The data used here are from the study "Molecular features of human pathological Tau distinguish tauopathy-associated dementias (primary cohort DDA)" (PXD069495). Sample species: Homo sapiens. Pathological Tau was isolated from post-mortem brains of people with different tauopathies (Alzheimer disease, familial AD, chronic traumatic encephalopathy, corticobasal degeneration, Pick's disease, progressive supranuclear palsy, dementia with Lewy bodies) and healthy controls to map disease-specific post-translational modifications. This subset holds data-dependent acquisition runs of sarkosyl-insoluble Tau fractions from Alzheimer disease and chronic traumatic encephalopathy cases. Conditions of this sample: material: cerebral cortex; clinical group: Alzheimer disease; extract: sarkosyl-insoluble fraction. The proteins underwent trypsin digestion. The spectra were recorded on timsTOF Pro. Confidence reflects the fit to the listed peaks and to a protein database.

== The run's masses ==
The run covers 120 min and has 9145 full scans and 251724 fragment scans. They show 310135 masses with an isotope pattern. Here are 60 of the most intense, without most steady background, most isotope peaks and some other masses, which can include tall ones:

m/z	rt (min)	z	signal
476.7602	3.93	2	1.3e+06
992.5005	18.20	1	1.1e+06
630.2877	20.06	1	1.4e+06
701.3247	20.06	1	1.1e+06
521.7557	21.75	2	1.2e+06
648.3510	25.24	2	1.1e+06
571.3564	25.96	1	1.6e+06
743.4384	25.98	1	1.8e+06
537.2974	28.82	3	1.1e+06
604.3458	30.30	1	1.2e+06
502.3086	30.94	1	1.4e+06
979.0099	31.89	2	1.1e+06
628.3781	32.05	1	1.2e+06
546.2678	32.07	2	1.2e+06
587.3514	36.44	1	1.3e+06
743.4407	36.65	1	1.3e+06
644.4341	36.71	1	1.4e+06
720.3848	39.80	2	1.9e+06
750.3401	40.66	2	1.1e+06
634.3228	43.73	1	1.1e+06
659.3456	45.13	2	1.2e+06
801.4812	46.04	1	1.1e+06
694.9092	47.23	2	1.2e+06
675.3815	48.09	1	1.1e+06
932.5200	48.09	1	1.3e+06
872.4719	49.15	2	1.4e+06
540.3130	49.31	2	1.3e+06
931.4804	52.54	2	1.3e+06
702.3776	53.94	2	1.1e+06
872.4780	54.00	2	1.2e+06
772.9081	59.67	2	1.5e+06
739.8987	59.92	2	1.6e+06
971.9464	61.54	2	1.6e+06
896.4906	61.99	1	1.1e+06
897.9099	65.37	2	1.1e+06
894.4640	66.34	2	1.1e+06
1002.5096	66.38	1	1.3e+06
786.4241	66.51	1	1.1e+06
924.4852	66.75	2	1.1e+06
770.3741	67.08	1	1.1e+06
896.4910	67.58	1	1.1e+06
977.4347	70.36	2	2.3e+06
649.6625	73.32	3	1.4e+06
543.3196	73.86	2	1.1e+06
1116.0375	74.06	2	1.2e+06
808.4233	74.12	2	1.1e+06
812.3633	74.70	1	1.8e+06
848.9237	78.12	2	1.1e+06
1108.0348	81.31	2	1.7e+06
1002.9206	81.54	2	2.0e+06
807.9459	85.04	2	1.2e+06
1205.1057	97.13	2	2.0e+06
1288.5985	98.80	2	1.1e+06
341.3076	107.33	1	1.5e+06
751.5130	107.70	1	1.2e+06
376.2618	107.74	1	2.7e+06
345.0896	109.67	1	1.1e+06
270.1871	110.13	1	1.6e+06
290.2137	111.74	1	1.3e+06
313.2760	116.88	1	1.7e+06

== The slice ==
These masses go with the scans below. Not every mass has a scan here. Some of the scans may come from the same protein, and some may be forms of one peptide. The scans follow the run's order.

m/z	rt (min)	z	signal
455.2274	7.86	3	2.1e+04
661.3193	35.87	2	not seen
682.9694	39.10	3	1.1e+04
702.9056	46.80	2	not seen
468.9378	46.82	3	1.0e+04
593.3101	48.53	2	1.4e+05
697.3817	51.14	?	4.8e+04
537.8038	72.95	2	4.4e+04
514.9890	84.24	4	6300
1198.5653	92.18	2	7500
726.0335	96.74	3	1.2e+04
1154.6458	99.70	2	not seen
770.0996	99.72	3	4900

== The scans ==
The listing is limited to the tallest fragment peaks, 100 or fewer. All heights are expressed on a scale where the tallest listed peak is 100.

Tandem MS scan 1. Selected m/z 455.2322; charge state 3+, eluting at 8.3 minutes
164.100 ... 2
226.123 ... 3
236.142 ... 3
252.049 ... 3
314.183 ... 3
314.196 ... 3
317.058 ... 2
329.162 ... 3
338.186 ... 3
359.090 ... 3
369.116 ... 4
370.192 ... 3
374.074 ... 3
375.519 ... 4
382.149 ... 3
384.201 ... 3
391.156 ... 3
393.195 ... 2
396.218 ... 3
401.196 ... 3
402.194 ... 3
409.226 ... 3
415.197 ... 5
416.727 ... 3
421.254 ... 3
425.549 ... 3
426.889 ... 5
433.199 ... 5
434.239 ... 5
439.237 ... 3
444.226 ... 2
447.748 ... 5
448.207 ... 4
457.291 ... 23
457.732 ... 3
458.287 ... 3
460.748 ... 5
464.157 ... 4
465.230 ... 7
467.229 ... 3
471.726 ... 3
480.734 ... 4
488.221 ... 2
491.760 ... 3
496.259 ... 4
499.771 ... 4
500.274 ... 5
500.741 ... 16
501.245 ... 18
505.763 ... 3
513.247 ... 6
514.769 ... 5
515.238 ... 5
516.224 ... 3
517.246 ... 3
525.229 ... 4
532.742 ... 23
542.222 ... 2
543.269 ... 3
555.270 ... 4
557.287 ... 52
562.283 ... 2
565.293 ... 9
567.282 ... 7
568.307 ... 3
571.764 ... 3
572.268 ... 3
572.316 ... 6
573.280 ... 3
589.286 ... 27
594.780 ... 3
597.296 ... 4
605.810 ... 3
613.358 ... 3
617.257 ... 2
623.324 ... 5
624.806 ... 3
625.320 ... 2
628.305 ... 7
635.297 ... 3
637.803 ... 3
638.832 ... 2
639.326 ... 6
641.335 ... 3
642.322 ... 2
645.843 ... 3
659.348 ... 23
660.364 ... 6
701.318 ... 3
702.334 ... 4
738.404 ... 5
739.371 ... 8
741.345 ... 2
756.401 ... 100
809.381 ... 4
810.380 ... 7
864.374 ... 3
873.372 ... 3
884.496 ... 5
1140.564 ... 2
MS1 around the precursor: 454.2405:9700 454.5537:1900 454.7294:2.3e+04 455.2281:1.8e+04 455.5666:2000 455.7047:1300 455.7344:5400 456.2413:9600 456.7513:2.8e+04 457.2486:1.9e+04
Peaks accounted for:
y7-NH3++: 370.19
y8-NH3++: 434.24
y4+: 457.29
y9++: 499.77
y9++ M+1: 500.27
y10++: 565.29
y5+: 572.32
y11++: 638.83
y6-H2O+: 641.34
y6-NH3+: 642.32
y6+: 659.35
y7-NH3+: 739.37
y7+: 756.40
y8+: 884.50
Top hit: SFMNKPSDGRPK
Est. probability: 99%
Other candidates: -
From: NADH dehydrogenase [ubiquinone] flavoprotein 1, mitochondrial (NDUFV1, P49821)

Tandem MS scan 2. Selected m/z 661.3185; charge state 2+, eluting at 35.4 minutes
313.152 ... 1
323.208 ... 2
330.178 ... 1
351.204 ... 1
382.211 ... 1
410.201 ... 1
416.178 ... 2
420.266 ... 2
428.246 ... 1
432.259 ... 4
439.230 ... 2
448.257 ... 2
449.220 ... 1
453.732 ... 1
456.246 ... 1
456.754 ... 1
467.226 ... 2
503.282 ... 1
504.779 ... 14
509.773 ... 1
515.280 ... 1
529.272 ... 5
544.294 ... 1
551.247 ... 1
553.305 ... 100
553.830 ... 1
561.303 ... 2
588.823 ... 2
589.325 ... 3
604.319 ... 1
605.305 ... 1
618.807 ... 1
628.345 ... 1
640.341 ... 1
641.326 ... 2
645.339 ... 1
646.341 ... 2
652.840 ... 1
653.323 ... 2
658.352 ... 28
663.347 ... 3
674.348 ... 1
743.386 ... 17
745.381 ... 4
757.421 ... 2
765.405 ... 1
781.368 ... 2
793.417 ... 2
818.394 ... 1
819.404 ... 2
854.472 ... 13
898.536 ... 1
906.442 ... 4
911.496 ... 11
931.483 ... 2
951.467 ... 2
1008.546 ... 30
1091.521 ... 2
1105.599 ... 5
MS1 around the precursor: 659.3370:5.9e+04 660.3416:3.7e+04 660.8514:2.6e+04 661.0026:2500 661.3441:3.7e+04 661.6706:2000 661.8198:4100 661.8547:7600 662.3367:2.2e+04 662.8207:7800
Peaks accounted for:
b4+: 416.18
y7++: 453.73
y5+: 646.34
y6+: 743.39
y7+: 906.44
y9+: 1091.52
Top hit: TEGQYPSIC[+71.0371]PR
Est. probability: 90%
Other candidates: -
From: Protein mono-ADP-ribosyltransferase PARP4 (PARP4, Q9UKK3)
Probably mixed in: GSAPPGPVPEGSIR, charge 2, m/z 660.85; its peaks: b4+ 313.15, b5+ 410.20, y4+ 432.26, b6+ 467.23, y5+ 561.30, y6+ 658.35, b8+ 663.35, y7+ 757.42, y8+ 854.47, y9+ 911.50, y10+ 1008.55, y11+ 1105.60

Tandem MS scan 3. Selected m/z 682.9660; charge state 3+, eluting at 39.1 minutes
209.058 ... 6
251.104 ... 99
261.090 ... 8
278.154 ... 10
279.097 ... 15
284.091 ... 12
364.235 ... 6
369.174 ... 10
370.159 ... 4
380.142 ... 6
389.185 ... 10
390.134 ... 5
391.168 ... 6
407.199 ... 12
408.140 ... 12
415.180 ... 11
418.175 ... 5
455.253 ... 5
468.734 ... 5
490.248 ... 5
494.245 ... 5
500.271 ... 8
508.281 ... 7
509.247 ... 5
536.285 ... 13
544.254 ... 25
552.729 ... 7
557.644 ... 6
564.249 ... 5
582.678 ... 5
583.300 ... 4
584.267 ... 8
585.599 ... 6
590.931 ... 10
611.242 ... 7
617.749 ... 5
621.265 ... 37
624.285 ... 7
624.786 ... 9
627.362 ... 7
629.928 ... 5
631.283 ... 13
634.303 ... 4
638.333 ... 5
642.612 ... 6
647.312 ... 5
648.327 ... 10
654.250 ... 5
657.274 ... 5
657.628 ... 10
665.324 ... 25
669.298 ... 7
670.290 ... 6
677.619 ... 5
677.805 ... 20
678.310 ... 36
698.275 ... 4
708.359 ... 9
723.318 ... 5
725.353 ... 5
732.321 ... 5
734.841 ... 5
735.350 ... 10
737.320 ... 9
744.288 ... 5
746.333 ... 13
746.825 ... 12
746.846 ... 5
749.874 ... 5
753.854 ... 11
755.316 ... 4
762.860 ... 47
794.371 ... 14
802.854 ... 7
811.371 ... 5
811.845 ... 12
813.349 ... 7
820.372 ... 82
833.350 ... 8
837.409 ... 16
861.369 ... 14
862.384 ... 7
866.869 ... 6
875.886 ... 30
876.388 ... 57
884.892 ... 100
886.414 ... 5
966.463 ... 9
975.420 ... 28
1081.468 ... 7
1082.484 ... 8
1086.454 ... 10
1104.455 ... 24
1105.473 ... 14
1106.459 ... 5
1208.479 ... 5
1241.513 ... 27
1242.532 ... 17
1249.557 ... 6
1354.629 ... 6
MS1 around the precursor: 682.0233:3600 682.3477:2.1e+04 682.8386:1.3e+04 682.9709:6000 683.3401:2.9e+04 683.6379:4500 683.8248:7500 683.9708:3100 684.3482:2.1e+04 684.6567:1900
Peaks accounted for:
a2+: 251.10
b2-H2O+: 261.09
y2+: 278.15
b2+: 279.10
internal ILH: 364.24
a3+: 380.14
y3-H2O+: 389.19
b3-H2O+: 390.13
y3+: 407.20
b3+: 408.14
internal EDGI: 415.18
y4+: 544.25
y9++: 552.73
y10++: 621.27
y5+: 631.28
y11-NH3++: 669.30
y11++: 677.81
y12-H2O++: 725.35
y6+: 732.32
y13-H2O++: 753.85
y13++: 762.86
y14-H2O++: 811.37
b14-H2O++: 811.85
y14++: 820.37
y7+: 861.37
y15-H2O++: 875.89
y15-NH3++: 876.39
y15++: 884.89
y8+: 975.42
y9-H2O+: 1086.45
y9+: 1104.46
y10+: 1241.51
Top hit: DYEDGILHENETSHEMK
Est. probability: 99%
Other candidates: -
From: Protein mono-ADP-ribosyltransferase PARP4 (PARP4, Q9UKK3)

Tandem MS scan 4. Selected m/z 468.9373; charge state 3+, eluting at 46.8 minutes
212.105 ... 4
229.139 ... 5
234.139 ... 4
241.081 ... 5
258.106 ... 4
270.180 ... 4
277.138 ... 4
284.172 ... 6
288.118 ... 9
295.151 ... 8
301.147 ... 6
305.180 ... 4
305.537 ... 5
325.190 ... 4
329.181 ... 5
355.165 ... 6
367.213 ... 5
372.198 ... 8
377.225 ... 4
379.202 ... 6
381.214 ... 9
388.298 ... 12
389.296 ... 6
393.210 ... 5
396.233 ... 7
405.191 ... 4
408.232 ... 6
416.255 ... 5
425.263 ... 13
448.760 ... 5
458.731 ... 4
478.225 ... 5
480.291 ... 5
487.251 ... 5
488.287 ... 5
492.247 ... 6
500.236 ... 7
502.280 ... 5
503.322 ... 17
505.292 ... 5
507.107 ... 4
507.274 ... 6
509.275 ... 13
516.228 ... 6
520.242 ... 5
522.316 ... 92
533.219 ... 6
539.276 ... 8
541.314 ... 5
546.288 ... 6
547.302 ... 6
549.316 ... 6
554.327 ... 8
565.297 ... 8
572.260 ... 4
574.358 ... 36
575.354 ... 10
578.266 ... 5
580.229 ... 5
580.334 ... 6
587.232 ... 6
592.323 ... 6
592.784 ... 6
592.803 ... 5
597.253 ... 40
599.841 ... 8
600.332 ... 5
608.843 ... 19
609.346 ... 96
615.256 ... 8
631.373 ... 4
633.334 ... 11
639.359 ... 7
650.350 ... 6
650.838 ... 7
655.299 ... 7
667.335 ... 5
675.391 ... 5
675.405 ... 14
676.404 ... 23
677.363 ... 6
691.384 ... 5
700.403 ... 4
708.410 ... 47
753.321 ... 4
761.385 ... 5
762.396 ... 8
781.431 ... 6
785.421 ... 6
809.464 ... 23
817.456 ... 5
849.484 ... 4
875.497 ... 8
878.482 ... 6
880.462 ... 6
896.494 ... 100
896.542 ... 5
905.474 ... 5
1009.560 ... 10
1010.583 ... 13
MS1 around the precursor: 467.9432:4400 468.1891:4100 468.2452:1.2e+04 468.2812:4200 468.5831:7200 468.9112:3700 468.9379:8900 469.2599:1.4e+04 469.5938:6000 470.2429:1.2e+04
Peaks accounted for:
y2-NH3+: 295.15
y5++: 305.18
b4-NH3+: 379.20
y7-H2O++: 396.23
y3-NH3+: 408.23
y3+: 425.26
y9++: 505.29
y4+: 522.32
y5-NH3+: 592.32
y11-H2O++: 608.84
y5+: 609.35
y6-NH3+: 691.38
y6+: 708.41
y7+: 809.46
y8-H2O+: 878.48
y8+: 896.49
Top hit: GLQPISTVSPLHR
Est. probability: 99%
Other candidates: -
From: Protein mono-ADP-ribosyltransferase PARP4 (PARP4, Q9UKK3)

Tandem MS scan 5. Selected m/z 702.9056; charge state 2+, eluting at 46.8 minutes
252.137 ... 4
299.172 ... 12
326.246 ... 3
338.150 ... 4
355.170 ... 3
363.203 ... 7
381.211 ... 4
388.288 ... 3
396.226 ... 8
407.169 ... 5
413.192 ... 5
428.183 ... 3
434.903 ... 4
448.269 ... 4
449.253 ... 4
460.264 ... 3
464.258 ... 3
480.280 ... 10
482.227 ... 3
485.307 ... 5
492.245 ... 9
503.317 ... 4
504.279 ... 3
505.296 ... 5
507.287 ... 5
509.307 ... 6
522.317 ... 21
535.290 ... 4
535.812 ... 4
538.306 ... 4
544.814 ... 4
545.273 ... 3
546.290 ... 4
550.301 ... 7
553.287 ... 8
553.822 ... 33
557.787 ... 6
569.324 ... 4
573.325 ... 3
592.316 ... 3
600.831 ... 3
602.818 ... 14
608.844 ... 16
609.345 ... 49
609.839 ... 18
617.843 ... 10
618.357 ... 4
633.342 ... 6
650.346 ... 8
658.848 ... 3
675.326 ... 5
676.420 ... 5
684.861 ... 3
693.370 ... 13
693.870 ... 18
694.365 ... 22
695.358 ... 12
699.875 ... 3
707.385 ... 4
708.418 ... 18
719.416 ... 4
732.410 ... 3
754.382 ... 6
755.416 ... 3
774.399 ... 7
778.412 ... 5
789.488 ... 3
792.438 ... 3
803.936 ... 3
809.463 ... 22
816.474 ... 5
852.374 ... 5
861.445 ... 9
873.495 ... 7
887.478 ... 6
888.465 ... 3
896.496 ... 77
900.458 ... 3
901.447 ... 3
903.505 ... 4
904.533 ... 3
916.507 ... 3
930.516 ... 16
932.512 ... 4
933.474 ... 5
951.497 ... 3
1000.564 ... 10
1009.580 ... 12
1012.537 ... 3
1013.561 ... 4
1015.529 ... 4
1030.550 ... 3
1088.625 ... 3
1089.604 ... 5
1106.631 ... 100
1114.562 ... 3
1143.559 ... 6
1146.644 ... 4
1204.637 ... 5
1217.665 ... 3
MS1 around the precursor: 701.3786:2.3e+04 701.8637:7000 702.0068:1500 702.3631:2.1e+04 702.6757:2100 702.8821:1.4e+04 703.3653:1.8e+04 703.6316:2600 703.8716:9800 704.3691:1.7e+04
The same neutral mass as scan 4, at another charge and at about the same time. The peaks in common include scan 4's y4+, y5+, y6+, y7+, y8+ and y9++.
Peaks accounted for:
b3+: 299.17
b4+: 396.23
y9++: 505.30
b5+: 509.31
y4+: 522.32
y10-H2O++: 544.81
y10++: 553.82
y5-NH3+: 592.32
y11-H2O++: 608.84
y5+: 609.35
y11++: 617.84
y6+: 708.42
y7-NH3+: 792.44
y7+: 809.46
y8+: 896.50
y9+: 1009.58
y10-H2O+: 1088.63
y10-NH3+: 1089.60
y10+: 1106.63
y11-NH3+: 1217.67
Top hit: GLQPISTVSPLHR
Est. probability: 99%
Other candidates: -
From: Protein mono-ADP-ribosyltransferase PARP4 (PARP4, Q9UKK3)

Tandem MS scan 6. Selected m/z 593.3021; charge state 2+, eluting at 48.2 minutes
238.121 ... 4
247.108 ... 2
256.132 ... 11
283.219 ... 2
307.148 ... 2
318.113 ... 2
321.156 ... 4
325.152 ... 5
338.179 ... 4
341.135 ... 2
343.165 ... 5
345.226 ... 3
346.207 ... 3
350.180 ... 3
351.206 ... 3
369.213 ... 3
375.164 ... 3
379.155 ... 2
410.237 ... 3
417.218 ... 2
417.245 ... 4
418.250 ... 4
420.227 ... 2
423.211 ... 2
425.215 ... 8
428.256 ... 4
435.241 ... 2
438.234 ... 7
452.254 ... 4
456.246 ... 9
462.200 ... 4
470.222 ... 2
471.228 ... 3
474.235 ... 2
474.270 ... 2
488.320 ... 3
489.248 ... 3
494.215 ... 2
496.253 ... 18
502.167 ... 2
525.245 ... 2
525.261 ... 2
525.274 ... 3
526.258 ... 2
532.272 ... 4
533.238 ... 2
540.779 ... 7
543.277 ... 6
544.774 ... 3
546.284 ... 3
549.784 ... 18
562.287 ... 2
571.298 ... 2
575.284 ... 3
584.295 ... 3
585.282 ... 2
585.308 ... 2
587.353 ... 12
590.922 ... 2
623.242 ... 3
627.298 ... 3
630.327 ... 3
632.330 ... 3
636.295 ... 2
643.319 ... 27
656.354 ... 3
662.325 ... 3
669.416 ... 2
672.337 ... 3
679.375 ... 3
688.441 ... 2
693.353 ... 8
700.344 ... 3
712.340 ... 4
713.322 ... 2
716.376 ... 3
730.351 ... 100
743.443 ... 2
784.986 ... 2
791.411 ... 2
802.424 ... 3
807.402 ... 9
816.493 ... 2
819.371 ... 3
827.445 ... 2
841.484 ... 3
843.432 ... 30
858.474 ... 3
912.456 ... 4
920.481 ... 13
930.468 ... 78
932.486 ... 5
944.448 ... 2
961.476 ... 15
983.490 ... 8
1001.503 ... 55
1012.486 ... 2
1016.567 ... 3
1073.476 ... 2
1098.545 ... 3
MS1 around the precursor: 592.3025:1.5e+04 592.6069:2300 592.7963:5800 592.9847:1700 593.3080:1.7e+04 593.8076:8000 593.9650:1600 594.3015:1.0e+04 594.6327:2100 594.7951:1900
Peaks accounted for:
b3-H2O+: 238.12
b3+: 256.13
y2-NH3+: 321.16
b4-H2O+: 325.15
y2+: 338.18
b4+: 343.17
internal PASL: 369.21
y3+: 425.22
b5-H2O+: 438.23
b5+: 456.25
y4+: 496.25
b6-H2O+: 525.26
y10-H2O++: 540.78
b6+: 543.28
y10++: 549.78
prec-H2O++: 584.30
y5+: 643.32
b7-H2O+: 672.34
y6-H2O+: 712.34
y6-NH3+: 713.32
y6+: 730.35
y7+: 843.43
y8-H2O+: 912.46
y8+: 930.47
y9-H2O+: 983.49
y9+: 1001.50
y10+: 1098.55
Top hit: SPASLSFASYR
Est. probability: 99%
Other candidates: -
From: Protein mono-ADP-ribosyltransferase PARP4 (PARP4, Q9UKK3)

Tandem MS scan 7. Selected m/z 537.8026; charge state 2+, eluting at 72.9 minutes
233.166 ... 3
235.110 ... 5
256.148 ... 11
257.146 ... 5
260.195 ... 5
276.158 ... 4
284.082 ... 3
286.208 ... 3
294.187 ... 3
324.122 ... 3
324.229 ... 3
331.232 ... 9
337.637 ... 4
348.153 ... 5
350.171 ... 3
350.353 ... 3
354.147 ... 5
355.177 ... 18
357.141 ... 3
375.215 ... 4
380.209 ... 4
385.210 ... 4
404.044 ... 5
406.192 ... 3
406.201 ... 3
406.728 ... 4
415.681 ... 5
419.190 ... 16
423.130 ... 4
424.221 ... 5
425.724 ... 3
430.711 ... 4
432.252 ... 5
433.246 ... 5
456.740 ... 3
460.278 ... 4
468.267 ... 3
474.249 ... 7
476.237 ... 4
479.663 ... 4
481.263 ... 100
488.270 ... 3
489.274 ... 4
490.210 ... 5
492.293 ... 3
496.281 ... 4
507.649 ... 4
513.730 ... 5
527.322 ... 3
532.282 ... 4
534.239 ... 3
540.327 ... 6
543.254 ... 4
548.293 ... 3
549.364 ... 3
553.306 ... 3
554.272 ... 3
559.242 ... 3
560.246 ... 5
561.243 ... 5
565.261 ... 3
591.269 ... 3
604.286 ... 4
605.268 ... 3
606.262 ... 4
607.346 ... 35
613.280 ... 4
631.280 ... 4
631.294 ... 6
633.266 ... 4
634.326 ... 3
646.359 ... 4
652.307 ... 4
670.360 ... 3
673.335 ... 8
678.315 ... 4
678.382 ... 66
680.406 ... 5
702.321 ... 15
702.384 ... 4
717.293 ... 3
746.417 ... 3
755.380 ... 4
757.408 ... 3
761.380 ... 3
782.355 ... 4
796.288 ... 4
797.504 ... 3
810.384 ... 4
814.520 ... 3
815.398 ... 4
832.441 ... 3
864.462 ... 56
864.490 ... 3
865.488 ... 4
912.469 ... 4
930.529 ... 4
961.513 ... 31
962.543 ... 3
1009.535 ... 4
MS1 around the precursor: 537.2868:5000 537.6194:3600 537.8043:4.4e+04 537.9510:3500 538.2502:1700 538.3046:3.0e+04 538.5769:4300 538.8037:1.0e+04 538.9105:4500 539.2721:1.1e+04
Peaks accounted for:
y2+: 260.20
y3+: 331.23
internal AFE: 348.15
internal PWA: 355.18
internal AFEA: 419.19
y7-NH3++: 424.22
y4+: 460.28
b4+: 468.27
y8++: 481.26
internal WAFE: 534.24
y5+: 607.35
y6+: 678.38
internal PWAFEA: 702.32
b7+: 815.40
y7+: 864.46
y8+: 961.51
Top hit: IPWAFEAIK
Est. probability: 99%
Other candidates: -
From: Protein mono-ADP-ribosyltransferase PARP4 (PARP4, Q9UKK3)

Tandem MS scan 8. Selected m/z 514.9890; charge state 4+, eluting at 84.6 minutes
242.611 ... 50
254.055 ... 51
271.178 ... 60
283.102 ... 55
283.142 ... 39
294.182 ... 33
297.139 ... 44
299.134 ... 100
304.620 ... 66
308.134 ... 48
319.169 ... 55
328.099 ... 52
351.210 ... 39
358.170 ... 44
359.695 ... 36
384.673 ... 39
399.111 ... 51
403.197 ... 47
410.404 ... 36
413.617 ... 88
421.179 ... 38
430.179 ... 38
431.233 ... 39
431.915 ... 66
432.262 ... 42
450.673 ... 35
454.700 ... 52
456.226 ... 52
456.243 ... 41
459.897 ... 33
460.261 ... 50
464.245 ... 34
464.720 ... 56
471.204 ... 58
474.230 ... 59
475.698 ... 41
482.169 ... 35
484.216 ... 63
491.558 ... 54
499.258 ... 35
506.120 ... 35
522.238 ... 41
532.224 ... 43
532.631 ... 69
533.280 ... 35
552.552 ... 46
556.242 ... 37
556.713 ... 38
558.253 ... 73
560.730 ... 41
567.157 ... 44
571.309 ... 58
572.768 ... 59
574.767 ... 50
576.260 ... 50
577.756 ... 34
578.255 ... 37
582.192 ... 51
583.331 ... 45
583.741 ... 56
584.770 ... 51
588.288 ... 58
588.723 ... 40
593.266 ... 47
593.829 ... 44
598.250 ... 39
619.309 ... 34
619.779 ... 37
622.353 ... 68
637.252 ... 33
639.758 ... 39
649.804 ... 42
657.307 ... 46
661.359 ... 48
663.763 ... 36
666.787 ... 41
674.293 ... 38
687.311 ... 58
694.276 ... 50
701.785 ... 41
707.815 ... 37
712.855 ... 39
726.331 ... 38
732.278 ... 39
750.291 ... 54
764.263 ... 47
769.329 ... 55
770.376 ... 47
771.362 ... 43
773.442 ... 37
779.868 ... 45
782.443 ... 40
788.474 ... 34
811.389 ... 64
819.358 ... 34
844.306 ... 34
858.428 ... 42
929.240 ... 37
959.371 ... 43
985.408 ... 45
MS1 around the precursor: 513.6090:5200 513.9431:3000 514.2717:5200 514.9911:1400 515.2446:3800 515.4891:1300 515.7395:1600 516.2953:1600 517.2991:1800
Peaks accounted for: no ion series assigned
Top hit: no confident match

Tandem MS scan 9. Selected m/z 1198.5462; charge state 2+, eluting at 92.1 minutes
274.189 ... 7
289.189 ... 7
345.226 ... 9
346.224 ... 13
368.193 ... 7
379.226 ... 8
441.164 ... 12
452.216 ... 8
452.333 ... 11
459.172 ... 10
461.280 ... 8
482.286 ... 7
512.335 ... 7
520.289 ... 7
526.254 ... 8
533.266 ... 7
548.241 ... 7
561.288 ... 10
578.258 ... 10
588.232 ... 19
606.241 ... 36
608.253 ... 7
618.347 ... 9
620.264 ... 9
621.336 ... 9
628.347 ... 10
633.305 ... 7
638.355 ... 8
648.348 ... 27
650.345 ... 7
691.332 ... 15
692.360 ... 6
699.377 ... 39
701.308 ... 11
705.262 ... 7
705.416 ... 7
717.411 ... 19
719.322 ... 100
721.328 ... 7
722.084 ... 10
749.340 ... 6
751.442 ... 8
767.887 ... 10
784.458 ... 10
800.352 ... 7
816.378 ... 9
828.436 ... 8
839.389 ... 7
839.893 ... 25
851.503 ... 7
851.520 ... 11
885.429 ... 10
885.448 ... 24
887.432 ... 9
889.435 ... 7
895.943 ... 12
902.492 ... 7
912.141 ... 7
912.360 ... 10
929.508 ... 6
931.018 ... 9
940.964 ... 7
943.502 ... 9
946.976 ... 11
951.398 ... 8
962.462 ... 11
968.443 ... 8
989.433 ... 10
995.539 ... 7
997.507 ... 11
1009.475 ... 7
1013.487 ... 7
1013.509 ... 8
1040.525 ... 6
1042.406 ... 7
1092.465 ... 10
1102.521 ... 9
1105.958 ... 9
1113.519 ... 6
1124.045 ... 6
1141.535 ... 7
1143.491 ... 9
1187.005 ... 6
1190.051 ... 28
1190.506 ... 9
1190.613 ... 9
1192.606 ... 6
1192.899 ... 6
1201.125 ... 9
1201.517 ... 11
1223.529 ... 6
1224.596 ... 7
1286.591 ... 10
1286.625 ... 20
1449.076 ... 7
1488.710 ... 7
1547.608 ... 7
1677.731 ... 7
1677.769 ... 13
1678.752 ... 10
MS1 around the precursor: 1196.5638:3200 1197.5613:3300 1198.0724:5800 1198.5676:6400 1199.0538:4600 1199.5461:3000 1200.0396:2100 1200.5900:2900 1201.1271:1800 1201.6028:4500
Peaks accounted for:
y2+: 274.19
y3+: 345.23
b4-H2O+: 441.16
b4+: 459.17
b5-H2O+: 588.23
b5+: 606.24
a6+: 691.33
y6+: 699.38
b6-H2O+: 701.31
b6+: 719.32
b7+: 816.38
y7+: 828.44
y14++: 839.39
y8+: 885.45
y15-NH3++: 887.43
y15++: 895.94
y9+: 1013.51
b9-H2O+: 1092.47
prec-NH3++: 1190.05
y11+: 1286.63
y14+: 1677.77
Top hit: EDVDFLPYMSWQGEPQEAVR
Est. probability: 99%
Other candidates: -
From: Protein mono-ADP-ribosyltransferase PARP4 (PARP4, Q9UKK3)

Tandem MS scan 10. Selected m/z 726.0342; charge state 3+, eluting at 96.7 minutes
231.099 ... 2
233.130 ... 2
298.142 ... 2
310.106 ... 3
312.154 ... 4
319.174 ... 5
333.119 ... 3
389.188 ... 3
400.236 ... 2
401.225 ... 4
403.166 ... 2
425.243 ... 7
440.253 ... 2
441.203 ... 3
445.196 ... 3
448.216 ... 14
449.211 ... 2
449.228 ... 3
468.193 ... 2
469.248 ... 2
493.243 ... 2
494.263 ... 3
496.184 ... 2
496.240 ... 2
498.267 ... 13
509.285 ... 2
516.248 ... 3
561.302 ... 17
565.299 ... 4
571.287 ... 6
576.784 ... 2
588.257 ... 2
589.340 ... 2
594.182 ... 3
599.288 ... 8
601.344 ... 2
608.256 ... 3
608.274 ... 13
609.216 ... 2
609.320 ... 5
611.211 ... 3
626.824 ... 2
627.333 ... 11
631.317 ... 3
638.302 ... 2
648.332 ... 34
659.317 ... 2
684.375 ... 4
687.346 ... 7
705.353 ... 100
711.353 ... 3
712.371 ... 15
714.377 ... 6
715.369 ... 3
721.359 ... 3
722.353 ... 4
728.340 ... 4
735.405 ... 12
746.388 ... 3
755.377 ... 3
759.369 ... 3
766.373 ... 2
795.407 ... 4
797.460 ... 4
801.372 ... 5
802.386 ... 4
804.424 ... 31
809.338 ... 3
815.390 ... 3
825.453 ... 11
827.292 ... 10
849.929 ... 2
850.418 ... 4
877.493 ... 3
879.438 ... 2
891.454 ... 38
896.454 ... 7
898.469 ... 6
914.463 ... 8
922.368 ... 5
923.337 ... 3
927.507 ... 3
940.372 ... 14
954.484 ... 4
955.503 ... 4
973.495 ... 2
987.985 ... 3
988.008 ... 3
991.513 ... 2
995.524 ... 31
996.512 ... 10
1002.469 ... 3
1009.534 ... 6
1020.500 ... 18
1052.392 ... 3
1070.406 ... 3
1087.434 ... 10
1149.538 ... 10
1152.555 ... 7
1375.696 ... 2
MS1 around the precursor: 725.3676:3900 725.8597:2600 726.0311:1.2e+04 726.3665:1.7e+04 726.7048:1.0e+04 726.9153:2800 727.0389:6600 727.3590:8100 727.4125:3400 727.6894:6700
Peaks accounted for:
internal PVD: 312.15
y3+: 319.17
internal LC[+71.0371]L: 401.23
internal DLC[+71.0371]: 403.17
internal PVDL: 425.24
internal EESV: 445.20
y4+: 448.22
b5-H2O+: 496.24
internal DLC[+71.0371]L: 516.25
y5+: 561.30
internal PVDLC[+71.0371]: 599.29
b6-H2O+: 609.32
b6+: 627.33
y6-NH3+: 631.32
y6+: 648.33
y7-H2O+: 687.35
y7+: 705.35
internal PVDLC[+71.0371]L: 712.37
y14-H2O++: 766.37
b7+: 801.37
y8+: 804.42
y9+: 891.45
b8-H2O+: 896.45
b8+: 914.46
y10-H2O+: 1002.47
b9-H2O+: 1009.53
y10+: 1020.50
y11+: 1149.54
y13+: 1375.70
Top hit: TTPVDLC[+71.0371]LLEESVGSLEGSR
Est. probability: 99%
Other candidates: -
From: Protein mono-ADP-ribosyltransferase PARP4 (PARP4, Q9UKK3)

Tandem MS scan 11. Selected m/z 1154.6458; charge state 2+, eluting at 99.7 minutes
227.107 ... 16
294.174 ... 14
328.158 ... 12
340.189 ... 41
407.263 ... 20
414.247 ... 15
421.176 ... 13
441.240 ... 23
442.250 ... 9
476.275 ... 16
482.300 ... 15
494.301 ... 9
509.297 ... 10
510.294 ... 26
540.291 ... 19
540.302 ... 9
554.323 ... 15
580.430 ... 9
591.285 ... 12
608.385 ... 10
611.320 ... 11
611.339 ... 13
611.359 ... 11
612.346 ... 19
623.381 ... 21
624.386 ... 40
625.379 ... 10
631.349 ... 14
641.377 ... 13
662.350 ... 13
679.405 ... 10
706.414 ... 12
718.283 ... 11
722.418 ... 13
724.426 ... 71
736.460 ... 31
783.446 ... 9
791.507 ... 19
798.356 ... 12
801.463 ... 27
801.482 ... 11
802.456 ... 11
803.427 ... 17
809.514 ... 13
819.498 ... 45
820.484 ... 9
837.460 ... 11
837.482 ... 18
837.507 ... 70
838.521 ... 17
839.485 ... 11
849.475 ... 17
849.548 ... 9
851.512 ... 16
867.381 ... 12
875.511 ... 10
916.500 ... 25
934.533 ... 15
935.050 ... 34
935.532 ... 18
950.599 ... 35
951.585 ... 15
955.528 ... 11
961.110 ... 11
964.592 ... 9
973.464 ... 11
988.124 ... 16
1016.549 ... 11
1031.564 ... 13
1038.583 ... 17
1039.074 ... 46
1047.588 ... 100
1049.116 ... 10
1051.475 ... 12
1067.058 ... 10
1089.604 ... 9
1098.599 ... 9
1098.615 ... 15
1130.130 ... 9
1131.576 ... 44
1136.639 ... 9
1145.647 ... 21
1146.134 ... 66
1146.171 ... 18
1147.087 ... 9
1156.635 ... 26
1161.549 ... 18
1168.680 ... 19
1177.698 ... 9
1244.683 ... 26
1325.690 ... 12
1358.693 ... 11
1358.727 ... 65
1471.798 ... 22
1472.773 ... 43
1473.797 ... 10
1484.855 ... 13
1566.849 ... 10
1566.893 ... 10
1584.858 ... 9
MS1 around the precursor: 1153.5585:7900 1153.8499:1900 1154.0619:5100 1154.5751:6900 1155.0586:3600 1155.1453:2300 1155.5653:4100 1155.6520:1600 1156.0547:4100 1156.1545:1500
Peaks accounted for:
internal PEL: 340.19
y3+: 407.26
b4+: 441.24
y4+: 494.30
internal PELGL: 510.29
b5+: 554.32
b6+: 611.34
internal PELGLI: 623.38
y5+: 631.35
b7-H2O+: 706.41
b7+: 724.43
y7-H2O+: 783.45
y7+: 801.46
a8+: 809.51
b8-H2O+: 819.50
b8+: 837.51
y15++: 849.48
y8+: 916.50
y17++: 934.53
b9+: 950.60
b19-NH3++: 1016.55
y19-H2O++: 1038.58
y19-NH3++: 1039.07
y19++: 1047.59
y20-NH3++: 1089.60
y10+: 1131.58
prec-H2O++: 1145.65
prec-NH3++: 1146.13
b11+: 1177.70
y11+: 1244.68
y12+: 1358.69
y13+: 1471.80
y14-H2O+: 1566.85
y14+: 1584.86
Top hit: LTPELGLILNLNTN[+0.9840]GLHSFLK
Est. probability: 80%
Other candidates: LTPELGLILNLN[+0.9840]TNGLHSFLK (confidence 15%)
The peaks do not settle the modification site.
From: Protein mono-ADP-ribosyltransferase PARP4 (PARP4, Q9UKK3)

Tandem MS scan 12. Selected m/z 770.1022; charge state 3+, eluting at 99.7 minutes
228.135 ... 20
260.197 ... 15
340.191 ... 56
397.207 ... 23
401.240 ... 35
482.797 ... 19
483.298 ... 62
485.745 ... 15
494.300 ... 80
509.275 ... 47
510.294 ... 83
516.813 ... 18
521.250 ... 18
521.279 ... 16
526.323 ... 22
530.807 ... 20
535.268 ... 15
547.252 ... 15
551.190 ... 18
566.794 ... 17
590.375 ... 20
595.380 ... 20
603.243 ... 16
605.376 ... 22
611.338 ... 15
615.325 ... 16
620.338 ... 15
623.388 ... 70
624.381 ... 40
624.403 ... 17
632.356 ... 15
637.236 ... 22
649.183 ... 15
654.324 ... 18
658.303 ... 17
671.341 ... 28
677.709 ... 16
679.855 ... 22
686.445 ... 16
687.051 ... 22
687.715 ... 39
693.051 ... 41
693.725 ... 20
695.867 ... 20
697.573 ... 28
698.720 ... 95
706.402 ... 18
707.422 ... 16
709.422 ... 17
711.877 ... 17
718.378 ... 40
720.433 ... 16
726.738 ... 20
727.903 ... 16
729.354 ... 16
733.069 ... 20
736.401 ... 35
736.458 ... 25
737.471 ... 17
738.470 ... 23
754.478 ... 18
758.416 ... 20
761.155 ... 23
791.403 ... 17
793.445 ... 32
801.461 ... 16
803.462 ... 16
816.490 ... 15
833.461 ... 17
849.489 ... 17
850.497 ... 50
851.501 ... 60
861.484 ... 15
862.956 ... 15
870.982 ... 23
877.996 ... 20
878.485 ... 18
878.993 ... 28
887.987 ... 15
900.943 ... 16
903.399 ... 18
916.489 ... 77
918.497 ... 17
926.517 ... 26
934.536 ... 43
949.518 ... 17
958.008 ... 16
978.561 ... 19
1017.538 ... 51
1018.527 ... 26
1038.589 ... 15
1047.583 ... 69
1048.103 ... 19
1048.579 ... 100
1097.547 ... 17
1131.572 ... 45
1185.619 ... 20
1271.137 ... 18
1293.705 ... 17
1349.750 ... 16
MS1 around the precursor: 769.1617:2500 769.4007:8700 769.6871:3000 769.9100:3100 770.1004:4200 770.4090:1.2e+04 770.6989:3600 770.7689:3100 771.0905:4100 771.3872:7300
Peaks accounted for:
y2+: 260.20
internal PELG: 397.21
y7++: 401.24
y4+: 494.30
y9++: 509.28
internal PELGL: 510.29
b6+: 611.34
y12-NH3++: 671.34
y12++: 679.86
y19+++: 698.72
b7-H2O+: 706.40
y13++: 736.40
y7+: 801.46
y15++: 849.49
y16++: 878.00
y8+: 916.49
y17++: 934.54
y9+: 1017.54
y19-H2O++: 1038.59
y19++: 1047.58
y10+: 1131.57
Top hit: LTPELGLILNLNTN[+0.9840]GLHSFLK
Est. probability: 99%
Other candidates: -
From: Protein mono-ADP-ribosyltransferase PARP4 (PARP4, Q9UKK3)

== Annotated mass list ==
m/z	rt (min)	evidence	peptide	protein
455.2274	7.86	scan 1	SFMNKPSDGRPK	NDUFV1
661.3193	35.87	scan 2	TEGQYPSIC[+71.0371]PR	PARP4
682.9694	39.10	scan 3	DYEDGILHENETSHEMK	PARP4
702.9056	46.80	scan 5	GLQPISTVSPLHR	PARP4
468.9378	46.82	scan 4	GLQPISTVSPLHR	PARP4
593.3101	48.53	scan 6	SPASLSFASYR	PARP4
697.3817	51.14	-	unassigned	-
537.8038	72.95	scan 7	IPWAFEAIK	PARP4
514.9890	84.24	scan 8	unassigned	-
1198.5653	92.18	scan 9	EDVDFLPYMSWQGEPQEAVR	PARP4
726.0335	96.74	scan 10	TTPVDLC[+71.0371]LLEESVGSLEGSR	PARP4
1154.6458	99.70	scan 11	LTPELGLILNLNTN[+0.9840]GLHSFLK (site uncertain)	PARP4
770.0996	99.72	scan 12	LTPELGLILNLNTN[+0.9840]GLHSFLK	PARP4

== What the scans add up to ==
- Scans 2, 3, 4, 5, 6, 7, 9, 10, 11 and 12: 8 peptides of Protein mono-ADP-ribosyltransferase PARP4 (PARP4, Q9UKK3). These scans cover residues 1135-1151, 1201-1220, 1335-1345, 1493-1512, 1588-1608, 1662-1670, 1679-1689 and 1705-1717 of its 1724 residues.